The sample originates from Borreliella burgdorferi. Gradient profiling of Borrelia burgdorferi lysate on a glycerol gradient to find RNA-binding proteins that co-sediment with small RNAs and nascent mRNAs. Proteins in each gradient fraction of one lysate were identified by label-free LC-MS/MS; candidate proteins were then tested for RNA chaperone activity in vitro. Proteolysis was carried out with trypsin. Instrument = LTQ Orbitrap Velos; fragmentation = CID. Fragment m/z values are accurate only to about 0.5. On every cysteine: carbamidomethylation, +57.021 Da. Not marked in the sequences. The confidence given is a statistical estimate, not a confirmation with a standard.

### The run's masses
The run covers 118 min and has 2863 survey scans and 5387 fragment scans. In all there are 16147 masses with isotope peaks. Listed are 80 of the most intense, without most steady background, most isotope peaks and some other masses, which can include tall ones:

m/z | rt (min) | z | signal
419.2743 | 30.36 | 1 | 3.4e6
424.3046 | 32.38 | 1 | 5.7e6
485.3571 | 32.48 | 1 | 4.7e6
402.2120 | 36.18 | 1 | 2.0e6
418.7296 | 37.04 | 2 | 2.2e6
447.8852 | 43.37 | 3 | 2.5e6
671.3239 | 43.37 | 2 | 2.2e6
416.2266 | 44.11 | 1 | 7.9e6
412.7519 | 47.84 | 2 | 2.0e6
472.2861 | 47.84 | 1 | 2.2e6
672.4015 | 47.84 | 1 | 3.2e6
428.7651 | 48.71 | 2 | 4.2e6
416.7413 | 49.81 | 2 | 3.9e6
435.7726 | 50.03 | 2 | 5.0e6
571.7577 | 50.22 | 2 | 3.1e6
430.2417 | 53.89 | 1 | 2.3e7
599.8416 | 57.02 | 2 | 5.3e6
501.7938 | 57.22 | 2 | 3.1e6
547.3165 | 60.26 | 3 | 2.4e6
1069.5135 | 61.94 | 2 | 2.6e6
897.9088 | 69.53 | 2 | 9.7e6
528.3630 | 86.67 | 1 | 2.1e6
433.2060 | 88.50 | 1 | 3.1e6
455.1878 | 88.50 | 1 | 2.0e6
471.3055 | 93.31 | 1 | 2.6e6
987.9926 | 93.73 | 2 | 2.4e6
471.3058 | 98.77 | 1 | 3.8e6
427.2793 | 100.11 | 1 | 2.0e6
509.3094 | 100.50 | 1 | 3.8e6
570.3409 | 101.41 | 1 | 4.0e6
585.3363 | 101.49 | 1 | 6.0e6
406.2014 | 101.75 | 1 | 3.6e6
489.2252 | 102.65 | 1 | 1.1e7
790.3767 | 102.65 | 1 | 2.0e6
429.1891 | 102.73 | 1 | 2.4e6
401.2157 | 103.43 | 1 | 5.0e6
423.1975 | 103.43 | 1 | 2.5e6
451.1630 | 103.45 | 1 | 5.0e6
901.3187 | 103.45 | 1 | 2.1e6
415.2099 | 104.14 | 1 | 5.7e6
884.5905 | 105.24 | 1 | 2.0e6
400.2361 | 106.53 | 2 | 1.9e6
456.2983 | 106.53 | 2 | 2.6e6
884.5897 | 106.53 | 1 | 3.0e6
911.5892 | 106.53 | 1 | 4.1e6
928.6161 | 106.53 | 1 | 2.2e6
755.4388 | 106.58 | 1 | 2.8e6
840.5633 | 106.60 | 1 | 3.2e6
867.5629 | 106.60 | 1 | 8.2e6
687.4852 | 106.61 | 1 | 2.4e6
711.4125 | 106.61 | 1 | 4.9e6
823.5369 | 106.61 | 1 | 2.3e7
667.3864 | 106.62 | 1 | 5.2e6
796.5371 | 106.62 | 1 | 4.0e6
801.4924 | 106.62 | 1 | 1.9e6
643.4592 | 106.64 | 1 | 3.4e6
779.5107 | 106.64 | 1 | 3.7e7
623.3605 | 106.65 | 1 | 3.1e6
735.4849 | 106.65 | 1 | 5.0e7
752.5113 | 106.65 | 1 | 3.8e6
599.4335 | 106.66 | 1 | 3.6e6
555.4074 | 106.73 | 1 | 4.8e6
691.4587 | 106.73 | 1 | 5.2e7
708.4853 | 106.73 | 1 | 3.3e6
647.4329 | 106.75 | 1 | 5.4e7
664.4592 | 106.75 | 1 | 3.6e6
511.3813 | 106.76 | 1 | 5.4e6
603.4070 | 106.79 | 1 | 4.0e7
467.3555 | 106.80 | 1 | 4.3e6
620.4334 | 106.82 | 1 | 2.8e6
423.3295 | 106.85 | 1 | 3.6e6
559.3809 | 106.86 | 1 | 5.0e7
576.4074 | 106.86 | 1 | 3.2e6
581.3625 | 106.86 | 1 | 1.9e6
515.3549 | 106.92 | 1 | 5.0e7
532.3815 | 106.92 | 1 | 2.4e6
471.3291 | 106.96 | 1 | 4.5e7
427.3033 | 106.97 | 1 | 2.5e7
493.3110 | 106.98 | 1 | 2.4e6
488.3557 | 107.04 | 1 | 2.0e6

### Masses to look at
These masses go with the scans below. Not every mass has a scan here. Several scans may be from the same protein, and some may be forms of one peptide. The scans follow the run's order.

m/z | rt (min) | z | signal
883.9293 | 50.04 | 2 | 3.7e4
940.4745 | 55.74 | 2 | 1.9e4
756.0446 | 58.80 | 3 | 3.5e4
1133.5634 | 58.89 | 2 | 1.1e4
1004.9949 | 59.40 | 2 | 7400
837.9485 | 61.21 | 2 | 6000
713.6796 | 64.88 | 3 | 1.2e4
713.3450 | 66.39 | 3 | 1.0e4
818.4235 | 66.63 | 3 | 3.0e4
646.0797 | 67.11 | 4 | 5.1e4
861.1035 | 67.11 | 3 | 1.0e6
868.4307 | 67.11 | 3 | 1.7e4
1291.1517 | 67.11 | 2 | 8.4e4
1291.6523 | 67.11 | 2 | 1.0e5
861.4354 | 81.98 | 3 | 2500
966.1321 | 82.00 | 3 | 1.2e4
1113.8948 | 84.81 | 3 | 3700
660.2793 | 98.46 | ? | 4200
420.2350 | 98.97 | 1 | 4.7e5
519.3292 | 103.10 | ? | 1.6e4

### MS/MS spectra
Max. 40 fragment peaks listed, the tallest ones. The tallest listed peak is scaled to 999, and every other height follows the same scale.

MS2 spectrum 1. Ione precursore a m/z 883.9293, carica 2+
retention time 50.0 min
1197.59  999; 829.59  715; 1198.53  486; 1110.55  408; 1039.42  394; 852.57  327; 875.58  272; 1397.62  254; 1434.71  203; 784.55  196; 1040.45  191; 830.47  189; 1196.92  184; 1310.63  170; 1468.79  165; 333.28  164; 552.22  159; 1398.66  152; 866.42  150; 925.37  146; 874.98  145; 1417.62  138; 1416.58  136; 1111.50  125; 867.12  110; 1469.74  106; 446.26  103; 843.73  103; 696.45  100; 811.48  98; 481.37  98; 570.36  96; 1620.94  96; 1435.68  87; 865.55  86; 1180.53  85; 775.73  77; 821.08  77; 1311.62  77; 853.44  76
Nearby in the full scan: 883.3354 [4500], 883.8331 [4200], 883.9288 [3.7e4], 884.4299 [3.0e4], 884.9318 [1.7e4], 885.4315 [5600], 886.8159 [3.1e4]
Call: AQVASISANNDSYIGEK
ID confidence: 99%
Labelled peaks: y3 +GEK at 333.28, y4 +I at 446.26, y6 +SY at 696.45, y7 +D at 811.48, y8 +N at 925.37, y9 +N at 1039.42, y10 +A at 1110.55, y11 +S at 1197.59, y12 +I at 1310.63, y13 +S at 1397.62, y14 +A at 1468.79, y15++ +V at 784.55, b6 at 570.36, b14 at 1434.71, b16 +GE at 1620.94, y11-NH3 at 1180.53, y15-H2O++ at 775.73, b6-H2O at 552.22, b14-H2O at 1416.58, b14-NH3 at 1417.62, precursor-H2O++ at 874.98, y9 isotope at 1040.45, y10 isotope at 1111.50, y11 isotope at 1198.53, y12 isotope at 1311.62, y13 isotope at 1398.66, b14 isotope at 1435.68, y14 isotope at 1469.74

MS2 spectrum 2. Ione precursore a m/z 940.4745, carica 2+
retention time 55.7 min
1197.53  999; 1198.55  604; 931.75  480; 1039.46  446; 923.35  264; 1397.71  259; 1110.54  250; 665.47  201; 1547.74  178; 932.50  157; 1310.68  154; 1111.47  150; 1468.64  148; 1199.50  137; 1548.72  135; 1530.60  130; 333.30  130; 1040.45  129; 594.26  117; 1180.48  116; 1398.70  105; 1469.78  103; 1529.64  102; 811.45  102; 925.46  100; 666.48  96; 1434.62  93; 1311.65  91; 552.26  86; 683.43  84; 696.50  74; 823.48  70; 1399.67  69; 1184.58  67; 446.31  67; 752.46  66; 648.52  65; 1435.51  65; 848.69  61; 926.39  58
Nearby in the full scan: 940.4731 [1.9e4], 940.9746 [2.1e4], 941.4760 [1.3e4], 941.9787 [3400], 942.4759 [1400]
Against scan 1, the neutral mass is about 113.09 Da heavier. Shared peaks include that scan's y7, y8, y9, y10, y11, y12, y13 and y14. Shifted by that mass: that scan's b6 to 683.43 (b7 here), b14 to 1547.74 (b15 here).
Call: IAQVASISANNDSYIGEK
ID confidence: 99%
Labelled peaks: y3 +GEK at 333.30, y4 +I at 446.31, y6 +SY at 696.50, y7 +D at 811.45, y8 +N at 925.46, y9 +N at 1039.46, y10 +A at 1110.54, y11 +S at 1197.53, y12 +I at 1310.68, y13 +S at 1397.71, y14 +A at 1468.64, y16++ +QV at 848.69, b7 at 683.43, b12 at 1184.58, b14 +SY at 1434.62, b15 +I at 1547.74, y11-NH3 at 1180.48, b6-H2O at 552.26, b7-H2O at 665.47, b8-H2O at 752.46, b9-H2O at 823.48, precursor-H2O++ at 931.75, y8 isotope at 926.39, y9 isotope at 1040.45, y10 isotope at 1111.47, y11 isotope at 1198.55, y12 isotope at 1311.65, y13 isotope at 1398.70, b14 isotope at 1435.51, y14 isotope at 1469.78, b15 isotope at 1548.72

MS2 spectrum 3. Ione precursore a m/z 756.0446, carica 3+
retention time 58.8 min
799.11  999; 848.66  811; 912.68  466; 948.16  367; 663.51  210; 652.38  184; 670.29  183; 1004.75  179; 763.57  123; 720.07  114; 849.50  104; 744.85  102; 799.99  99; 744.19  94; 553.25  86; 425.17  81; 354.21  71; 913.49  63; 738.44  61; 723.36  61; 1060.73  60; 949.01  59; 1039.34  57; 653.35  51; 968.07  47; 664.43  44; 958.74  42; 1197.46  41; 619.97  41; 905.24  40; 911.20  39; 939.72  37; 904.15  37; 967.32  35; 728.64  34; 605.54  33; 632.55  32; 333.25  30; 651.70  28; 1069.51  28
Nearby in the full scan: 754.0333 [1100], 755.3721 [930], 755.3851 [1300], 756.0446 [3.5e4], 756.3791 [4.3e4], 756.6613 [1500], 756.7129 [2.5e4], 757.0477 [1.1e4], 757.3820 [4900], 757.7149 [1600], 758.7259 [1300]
Call: unidentified

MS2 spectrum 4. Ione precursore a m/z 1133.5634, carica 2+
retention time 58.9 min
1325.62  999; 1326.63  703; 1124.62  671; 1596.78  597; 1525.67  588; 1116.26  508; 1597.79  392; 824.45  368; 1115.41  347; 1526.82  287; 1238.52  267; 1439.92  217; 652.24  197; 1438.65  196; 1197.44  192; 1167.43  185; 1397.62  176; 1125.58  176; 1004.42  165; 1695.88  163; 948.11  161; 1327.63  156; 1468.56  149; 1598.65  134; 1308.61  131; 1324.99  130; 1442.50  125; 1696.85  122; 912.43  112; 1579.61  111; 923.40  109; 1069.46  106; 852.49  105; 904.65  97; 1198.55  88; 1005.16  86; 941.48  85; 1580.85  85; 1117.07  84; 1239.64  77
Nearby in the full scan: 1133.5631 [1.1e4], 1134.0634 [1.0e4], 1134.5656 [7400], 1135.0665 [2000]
Call: unassigned

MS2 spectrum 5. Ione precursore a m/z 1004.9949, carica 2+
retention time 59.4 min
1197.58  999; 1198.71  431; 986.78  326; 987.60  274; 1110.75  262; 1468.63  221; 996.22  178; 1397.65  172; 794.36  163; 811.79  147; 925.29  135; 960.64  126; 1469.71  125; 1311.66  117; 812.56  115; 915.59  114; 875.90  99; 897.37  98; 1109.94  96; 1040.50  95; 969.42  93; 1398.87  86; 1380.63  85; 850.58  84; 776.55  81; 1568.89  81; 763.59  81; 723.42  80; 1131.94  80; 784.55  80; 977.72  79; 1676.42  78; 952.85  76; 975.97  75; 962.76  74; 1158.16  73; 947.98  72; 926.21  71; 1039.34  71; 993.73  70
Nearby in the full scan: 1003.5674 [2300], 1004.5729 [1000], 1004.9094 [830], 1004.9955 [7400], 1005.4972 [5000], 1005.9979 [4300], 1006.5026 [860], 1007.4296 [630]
Relative to scan 2, the neutral mass is about 129.04 Da heavier. Shared peaks include that scan's y8, y9, y10, y11, y13 and y14.
Call: EIAQVASISANNDSYIGEK
ID confidence: 99%
Labelled peaks: y8 at 925.29, y9 +N at 1039.34, y10 +A at 1110.75, y11 +S at 1197.58, y13 +SI at 1397.65, y14 +A at 1468.63, y13-NH3 at 1380.63, b8-H2O or y7-NH3 at 794.36, precursor-H2O++ at 996.22, y8 isotope at 926.21, y14 isotope at 1469.71

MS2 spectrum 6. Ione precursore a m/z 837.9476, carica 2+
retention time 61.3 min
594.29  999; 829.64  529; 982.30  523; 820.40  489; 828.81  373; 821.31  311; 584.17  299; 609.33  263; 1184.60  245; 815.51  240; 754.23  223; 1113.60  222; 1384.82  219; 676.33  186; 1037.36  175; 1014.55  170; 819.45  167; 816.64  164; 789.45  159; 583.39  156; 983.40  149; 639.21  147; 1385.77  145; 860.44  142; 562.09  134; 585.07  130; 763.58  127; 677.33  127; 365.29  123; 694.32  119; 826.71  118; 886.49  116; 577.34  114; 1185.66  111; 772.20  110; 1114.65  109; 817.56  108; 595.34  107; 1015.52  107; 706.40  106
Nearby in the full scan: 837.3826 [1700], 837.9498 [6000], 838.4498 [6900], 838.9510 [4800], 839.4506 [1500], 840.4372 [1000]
Call: ITTKEEIAQVASISAN
ID confidence: 90%
Labelled peaks: y8 at 789.45, y9 +A at 860.44, b7 at 815.51, b8 +A at 886.49, b9 +Q at 1014.55, b10 +V at 1113.60, b11 +A at 1184.60, b13 +SI at 1384.82, precursor-H2O++ at 828.81, b7 isotope at 816.64, b9 isotope at 1015.52, b10 isotope at 1114.65, b11 isotope at 1185.66, b13 isotope at 1385.77

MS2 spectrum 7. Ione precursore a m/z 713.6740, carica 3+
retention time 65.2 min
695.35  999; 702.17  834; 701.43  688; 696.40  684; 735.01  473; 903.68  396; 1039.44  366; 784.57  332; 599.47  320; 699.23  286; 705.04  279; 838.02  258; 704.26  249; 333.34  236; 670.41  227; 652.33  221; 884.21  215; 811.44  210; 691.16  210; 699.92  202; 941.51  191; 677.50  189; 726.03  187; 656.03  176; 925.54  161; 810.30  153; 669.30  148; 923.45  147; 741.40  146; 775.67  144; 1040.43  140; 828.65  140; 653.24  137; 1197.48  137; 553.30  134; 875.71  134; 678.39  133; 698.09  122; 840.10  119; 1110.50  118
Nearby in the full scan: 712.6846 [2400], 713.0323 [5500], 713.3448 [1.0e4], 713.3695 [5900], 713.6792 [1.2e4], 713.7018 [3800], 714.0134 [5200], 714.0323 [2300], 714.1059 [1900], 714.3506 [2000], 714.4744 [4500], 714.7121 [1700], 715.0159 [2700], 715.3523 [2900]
Call: EEIAQVASISANNDSYIGEK via the M+1 peak
ID confidence: 75%
Could also be: EEIAQVASISAN[+0.9840]NDSYIGEK (10%)
The 1 Da shift has two readings: isotope or deamidation.
Labelled peaks, taking the likeliest candidate: y3 +GEK at 333.34, y6 +SYI at 696.40, y7 +D at 811.44, y8 +N at 925.54, y9 +N at 1039.44, y10 +A at 1110.50, y11 +S at 1197.48, y11++ at 599.47, y12++ +I at 656.03, y13++ +S at 699.23, y14++ +A at 735.01, y15++ +V at 784.57, y17++ +AQ at 884.21, b6 at 670.41, b7 +A at 741.40, b9 +SI at 941.51, b17++ at 903.68, y14-H2O++ at 726.03, b5-H2O at 553.30, b6-H2O at 652.33, b16-H2O++ at 838.02, y9 isotope at 1040.43

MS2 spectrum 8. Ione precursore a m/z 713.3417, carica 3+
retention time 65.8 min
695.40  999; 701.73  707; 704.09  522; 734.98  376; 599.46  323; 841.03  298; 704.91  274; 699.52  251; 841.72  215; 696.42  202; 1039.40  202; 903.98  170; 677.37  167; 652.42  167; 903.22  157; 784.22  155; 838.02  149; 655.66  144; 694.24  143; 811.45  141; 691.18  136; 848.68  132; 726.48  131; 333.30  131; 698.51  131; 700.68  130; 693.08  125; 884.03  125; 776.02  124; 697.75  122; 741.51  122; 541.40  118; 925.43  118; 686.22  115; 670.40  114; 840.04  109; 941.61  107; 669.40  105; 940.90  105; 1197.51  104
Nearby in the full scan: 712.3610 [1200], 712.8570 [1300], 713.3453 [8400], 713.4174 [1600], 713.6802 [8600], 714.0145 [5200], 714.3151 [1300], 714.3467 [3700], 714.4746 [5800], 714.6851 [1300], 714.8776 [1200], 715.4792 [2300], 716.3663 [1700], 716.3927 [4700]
Relative to scan 5, this peptide measures about 129.03 Da heavier. The peaks in common include scan 5's y8, y9 and y11.
Call: EEIAQVASISANNDSYIGEK
ID confidence: 90%
Labelled peaks: y3 +GEK at 333.30, y7 at 811.45, y8 +N at 925.43, y9 +N at 1039.40, y11 +SA at 1197.51, y11++ at 599.46, y13++ +SI at 699.52, y14++ +A at 734.98, y16++ +QV at 848.68, y17++ +A at 884.03, y18++ +I at 940.90, b6 at 670.40, b7 +A at 741.51, b9 +SI at 941.61, b6-H2O at 652.42, b11-H2O++ at 541.40, b16-H2O++ at 838.02, b13-H2O++ or y12++ at 655.66

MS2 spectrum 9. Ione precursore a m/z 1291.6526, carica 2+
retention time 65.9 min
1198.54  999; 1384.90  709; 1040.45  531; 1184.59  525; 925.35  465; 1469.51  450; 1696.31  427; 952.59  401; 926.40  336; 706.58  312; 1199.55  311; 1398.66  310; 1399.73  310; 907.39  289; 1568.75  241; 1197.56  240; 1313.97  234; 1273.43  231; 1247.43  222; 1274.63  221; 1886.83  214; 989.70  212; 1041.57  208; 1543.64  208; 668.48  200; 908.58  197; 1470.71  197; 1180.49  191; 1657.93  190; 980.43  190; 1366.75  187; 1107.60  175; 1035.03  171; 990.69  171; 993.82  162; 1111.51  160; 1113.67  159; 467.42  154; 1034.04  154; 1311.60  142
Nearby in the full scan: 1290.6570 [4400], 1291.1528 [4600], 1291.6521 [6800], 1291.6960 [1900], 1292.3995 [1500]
Against scan 2, the neutral mass is about 702.36 Da heavier. Recurring here: scan 2's y8. Shifted by that mass: that scan's b12 to 1886.83 (b18 here), y6 to 1398.66 (y13 here).
Call: ITTKEEIAQVASISAN[+0.9840]NDSYIGEK
ID confidence: 90%
Labelled peaks: y8 at 925.35, y9 +N[+0.9840] at 1040.45, y10 +A at 1111.51, y11 +S at 1198.54, y12 +I at 1311.60, y13 +S at 1398.66, y14 +A at 1469.51, y15 +V at 1568.75, b10 at 1113.67, b11 +A at 1184.59, b13 +SI at 1384.90, b16 +SAN[+0.9840] at 1657.93, b18 +ND at 1886.83, y8-H2O at 907.39, y11-H2O at 1180.49, b13-H2O at 1366.75, y8-H2O isotope at 908.58, y8 isotope at 926.40, y9 isotope at 1041.57, y11 isotope at 1199.55, y13 isotope at 1399.73, y14 isotope at 1470.71

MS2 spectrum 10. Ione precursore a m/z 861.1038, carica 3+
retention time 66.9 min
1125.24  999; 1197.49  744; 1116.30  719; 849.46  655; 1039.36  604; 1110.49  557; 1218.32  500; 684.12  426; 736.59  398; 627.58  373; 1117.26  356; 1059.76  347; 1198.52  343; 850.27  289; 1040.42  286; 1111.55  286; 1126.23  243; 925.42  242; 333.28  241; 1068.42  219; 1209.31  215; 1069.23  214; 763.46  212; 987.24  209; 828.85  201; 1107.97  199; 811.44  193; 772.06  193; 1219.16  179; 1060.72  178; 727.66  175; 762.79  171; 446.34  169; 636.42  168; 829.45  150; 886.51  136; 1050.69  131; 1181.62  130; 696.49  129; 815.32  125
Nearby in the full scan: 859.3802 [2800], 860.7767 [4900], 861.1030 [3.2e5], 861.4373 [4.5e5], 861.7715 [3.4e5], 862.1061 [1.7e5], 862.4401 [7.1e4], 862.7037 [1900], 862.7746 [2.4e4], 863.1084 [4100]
Compared with scan 8, the neutral mass is about 443.29 Da heavier. Recurring here: scan 8's y3, y7, y8, y9 and y11.
Call: ITTKEEIAQVASISANNDSYIGEK
ID confidence: 99%
Labelled peaks: y3 +GEK at 333.28, y4 +I at 446.34, y7 +DSY at 811.44, y8 +N at 925.42, y9 +N at 1039.36, y10 +A at 1110.49, y11 +S at 1197.49, b7 at 815.32, b8 +A at 886.51, b12++ at 636.42, b14++ +IS at 736.59, b15++ +A at 772.06, b16++ +N at 828.85, b19++ +NDS at 987.24, b20++ +Y at 1068.42, b21++ +I at 1125.24, b23++ +GE at 1218.32, b23-H2O++ at 1209.31, y9 isotope at 1040.42, y10 isotope at 1111.55, y11 isotope at 1198.52

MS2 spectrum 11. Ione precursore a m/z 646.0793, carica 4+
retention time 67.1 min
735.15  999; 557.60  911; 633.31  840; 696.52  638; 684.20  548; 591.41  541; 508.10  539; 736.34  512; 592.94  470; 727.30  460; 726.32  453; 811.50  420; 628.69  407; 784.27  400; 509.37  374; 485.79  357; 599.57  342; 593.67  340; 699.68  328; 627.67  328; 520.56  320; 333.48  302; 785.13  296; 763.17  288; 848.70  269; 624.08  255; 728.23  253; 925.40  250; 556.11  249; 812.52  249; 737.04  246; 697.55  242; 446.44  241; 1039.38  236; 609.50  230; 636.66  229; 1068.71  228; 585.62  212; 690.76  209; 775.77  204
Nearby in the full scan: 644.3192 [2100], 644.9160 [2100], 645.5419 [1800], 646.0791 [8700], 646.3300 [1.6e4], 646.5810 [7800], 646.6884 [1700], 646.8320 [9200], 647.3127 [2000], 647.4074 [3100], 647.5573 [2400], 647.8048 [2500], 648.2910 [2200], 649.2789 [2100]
The same neutral mass as scan 10, at another charge and at about the same time. The peaks in common include that scan's b12++, b20++, y3, y4, y7, y8 and y9.
Call: ITTKEEIAQVASISANNDSYIGEK
ID confidence: 99%
Labelled peaks: y3 +GEK at 333.48, y4 +I at 446.44, y5 +Y at 609.50, y6 +S at 696.52, y7 +D at 811.50, y8 +N at 925.40, y9 +N at 1039.38, y9++ at 520.56, y10++ +A at 556.11, y11++ +S at 599.57, y13++ +SI at 699.68, y14++ +A at 735.15, y16++ +QV at 848.70, b9++ at 508.10, b10++ +V at 557.60, b11++ +A at 592.94, b12++ +S at 636.66, b20++ at 1068.71, b15-H2O++ at 763.17, y6 isotope at 697.55, y7 isotope at 812.52

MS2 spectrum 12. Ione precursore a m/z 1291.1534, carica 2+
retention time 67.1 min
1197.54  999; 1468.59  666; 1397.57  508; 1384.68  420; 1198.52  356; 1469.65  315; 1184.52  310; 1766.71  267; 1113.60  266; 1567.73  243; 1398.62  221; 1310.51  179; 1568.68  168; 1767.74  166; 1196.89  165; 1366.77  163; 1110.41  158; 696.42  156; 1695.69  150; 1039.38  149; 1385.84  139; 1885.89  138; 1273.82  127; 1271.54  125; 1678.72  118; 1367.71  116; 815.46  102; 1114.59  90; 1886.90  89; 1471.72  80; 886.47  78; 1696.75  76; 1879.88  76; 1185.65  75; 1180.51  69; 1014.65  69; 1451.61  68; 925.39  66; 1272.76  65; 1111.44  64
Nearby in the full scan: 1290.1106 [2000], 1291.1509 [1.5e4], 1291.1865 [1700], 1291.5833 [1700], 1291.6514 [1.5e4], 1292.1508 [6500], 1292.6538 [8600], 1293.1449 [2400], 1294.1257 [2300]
The same neutral mass as scan 10, at another charge and at about the same time. Recurring here: that scan's b7, b8, y8, y9, y10 and y11.
Call: ITTKEEIAQVASISANNDSYIGEK
ID confidence: 99%
Labelled peaks: y6 at 696.42, y8 +ND at 925.39, y9 +N at 1039.38, y10 +A at 1110.41, y11 +S at 1197.54, y12 +I at 1310.51, y13 +S at 1397.57, y14 +A at 1468.59, y15 +V at 1567.73, y16 +Q at 1695.69, y17 +A at 1766.71, y18 +I at 1879.88, b7 at 815.46, b8 +A at 886.47, b9 +Q at 1014.65, b10 +V at 1113.60, b11 +A at 1184.52, b12 +S at 1271.54, b13 +I at 1384.68, b14 +S at 1471.72, b18 at 1885.89, y11-NH3 at 1180.51, y14-NH3 at 1451.61, y16-NH3 at 1678.72, b13-H2O at 1366.77, y10 isotope at 1111.44, b10 isotope at 1114.59, b11 isotope at 1185.65, y11 isotope at 1198.52, b13 isotope at 1385.84, y13 isotope at 1398.62, y14 isotope at 1469.65, y15 isotope at 1568.68, y16 isotope at 1696.75, y17 isotope at 1767.74, b18 isotope at 1886.90

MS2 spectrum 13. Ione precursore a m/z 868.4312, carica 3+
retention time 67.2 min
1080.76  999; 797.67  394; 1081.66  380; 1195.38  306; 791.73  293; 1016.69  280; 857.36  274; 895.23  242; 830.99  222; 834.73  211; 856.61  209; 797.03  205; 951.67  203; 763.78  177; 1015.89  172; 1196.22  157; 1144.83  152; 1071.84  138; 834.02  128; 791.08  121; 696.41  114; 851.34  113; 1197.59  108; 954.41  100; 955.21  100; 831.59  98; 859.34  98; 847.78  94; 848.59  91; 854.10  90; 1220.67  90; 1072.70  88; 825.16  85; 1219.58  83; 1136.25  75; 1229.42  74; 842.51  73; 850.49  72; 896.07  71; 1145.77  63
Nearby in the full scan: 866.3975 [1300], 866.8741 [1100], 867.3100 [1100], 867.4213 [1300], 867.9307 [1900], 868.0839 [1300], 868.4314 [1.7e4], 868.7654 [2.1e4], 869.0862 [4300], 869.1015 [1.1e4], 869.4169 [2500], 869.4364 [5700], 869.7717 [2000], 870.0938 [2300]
Call: ITTKEEIAQVASISANNDSYIGEK + a sodium ion in place of a proton (+21.982 Da) (site open)
ID confidence: 40%
Labelled peaks: y6 at 696.41, y11 at 1219.58, y16++ at 859.34, y17++ +A at 895.23, y18++ +I at 951.67, y19++ +E at 1015.89, y20++ +E at 1080.76, y21++ +K at 1144.83, y22++ +T at 1195.38, y23+++ +T at 830.99, b18++ at 954.41, b23++ at 1229.42, y16-H2O++ at 850.49

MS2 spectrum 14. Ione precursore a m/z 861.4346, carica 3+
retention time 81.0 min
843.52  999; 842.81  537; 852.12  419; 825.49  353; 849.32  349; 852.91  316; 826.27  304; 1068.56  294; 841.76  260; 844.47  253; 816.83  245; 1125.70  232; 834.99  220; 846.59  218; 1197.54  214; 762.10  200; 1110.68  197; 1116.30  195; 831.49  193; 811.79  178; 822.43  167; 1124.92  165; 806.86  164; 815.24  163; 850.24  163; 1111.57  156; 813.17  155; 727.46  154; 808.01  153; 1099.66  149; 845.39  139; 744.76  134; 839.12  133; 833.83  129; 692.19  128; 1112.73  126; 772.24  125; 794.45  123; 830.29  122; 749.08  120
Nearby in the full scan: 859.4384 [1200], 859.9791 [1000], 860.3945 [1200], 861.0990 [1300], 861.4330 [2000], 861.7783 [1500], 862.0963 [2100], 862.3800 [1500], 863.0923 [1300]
Call: ITTKEEIAQVASISANNDSYIGEK via the M+1 peak
ID confidence: 50%
Could also be: ITTKEEIAQ[+0.9840]VASISANNDSYIGEK (5%)
The 1 Da shift has two readings: isotope or deamidation.
Labelled peaks, taking the likeliest candidate: y10 at 1110.68, y11 +S at 1197.54, b15++ at 772.24, b20++ at 1068.56, y7-NH3 at 794.45, y10 isotope at 1111.57

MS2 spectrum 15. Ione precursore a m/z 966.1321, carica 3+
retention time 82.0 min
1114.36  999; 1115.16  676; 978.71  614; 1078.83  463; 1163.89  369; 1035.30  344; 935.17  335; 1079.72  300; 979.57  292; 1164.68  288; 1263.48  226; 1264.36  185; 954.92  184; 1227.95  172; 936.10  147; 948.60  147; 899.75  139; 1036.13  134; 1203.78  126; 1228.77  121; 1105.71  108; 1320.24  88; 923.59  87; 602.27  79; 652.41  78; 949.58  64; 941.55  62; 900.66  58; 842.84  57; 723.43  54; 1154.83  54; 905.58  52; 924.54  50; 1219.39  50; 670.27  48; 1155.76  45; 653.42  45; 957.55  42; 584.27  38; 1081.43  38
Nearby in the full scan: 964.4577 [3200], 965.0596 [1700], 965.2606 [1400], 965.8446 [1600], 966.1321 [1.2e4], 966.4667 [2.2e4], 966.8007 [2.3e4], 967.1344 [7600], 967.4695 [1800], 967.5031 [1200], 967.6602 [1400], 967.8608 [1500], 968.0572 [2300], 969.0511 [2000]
Compared with scan 8, the neutral mass is about 758.37 Da heavier. The peaks in common include scan 8's b6 and b9. Shifted by that mass, divided by the ion's charge: that scan's y11++ to 978.71 (y18++ here), y13++ to 1078.83 (y20++ here), y14++ to 1114.36 (y21++ here), y16++ to 1227.95 (y23++ here), y17++ to 1263.48 (y24++ here).
Call: EEIAQVASISANNDSYIGEKIAEAMDK
ID confidence: 90%
Labelled peaks: y8 at 905.58, y16++ at 899.75, y17++ +A at 935.17, y18++ +S at 978.71, y19++ +I at 1035.30, y20++ +S at 1078.83, y21++ +A at 1114.36, y22++ +V at 1163.89, y23++ +Q at 1227.95, y24++ +A at 1263.48, b6 at 670.27, b9 +ASI at 941.55, b6-H2O at 652.41, b7-H2O at 723.43, b11-H2O at 1081.43

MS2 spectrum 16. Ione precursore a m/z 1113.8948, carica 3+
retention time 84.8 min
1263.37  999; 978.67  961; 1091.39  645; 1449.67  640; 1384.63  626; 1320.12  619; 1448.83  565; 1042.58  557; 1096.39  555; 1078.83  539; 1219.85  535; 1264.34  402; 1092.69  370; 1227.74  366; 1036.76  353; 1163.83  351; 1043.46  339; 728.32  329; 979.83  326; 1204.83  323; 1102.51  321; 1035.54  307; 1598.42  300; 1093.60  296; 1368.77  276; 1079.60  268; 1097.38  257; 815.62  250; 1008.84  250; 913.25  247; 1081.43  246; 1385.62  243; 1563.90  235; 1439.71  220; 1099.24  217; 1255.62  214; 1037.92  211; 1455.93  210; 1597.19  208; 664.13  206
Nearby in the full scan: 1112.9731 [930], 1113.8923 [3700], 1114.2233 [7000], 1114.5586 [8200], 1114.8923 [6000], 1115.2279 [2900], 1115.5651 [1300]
Against scan 15, this peptide measures about 443.29 Da heavier. The peaks in common include that scan's y18++, y20++, y22++, y23++ and y24++. Moved by the same mass: scan 15's b9 to 1384.63 (b13 here).
Call: ITTKEEIAQVASISANNDSYIGEKIAEAMDK
ID confidence: 90%
Labelled peaks: y6 at 664.13, y10 at 1091.39, y18++ at 978.67, y20++ +SI at 1078.83, y22++ +VA at 1163.83, y23++ +Q at 1227.74, y24++ +A at 1263.37, y25++ +I at 1320.12, y27++ +EE at 1448.83, y28+++ +K at 1008.84, y29+++ +T at 1042.58, b13 at 1384.63, b30++ at 1597.19, y27-H2O++ at 1439.71, b13 isotope at 1385.62

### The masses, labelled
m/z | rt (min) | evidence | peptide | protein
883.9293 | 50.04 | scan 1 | AQVASISANNDSYIGEK | groEL
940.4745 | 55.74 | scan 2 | IAQVASISANNDSYIGEK | groEL
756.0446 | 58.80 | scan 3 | unassigned | -
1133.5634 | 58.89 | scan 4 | unassigned | -
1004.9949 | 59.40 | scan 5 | EIAQVASISANNDSYIGEK | groEL
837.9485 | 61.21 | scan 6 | ITTKEEIAQVASISAN | groEL
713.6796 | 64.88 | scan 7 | EEIAQVASISANNDSYIGEK via the M+1 peak (uncertain) | groEL
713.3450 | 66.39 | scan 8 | EEIAQVASISANNDSYIGEK | groEL
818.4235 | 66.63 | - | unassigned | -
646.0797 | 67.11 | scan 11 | ITTKEEIAQVASISANNDSYIGEK | groEL
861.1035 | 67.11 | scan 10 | ITTKEEIAQVASISANNDSYIGEK | groEL
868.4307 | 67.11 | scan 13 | ITTKEEIAQVASISANNDSYIGEK plus a sodium ion in place of a proton (+21.982 Da), site not determined (only a guess) | groEL, if the peptide is right
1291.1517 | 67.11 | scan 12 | ITTKEEIAQVASISANNDSYIGEK | groEL
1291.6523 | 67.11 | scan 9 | ITTKEEIAQVASISAN[+0.9840]NDSYIGEK | groEL
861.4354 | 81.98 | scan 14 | ITTKEEIAQVASISANNDSYIGEK via the M+1 peak (uncertain) | groEL, if the peptide is right
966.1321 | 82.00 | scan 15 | EEIAQVASISANNDSYIGEKIAEAMDK | groEL
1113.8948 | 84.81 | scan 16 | ITTKEEIAQVASISANNDSYIGEKIAEAMDK | groEL
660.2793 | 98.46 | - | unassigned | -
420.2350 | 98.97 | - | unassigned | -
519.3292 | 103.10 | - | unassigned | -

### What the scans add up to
- Scans 1, 2, 5, 6, 7, 8, 9, 10, 11, 12, 15 and 16: 8 peptides of Chaperonin GroEL (groEL, P0C923). These scans cover residues 137-167 of its 545 residues. Scans 13 and 14 may belong here too.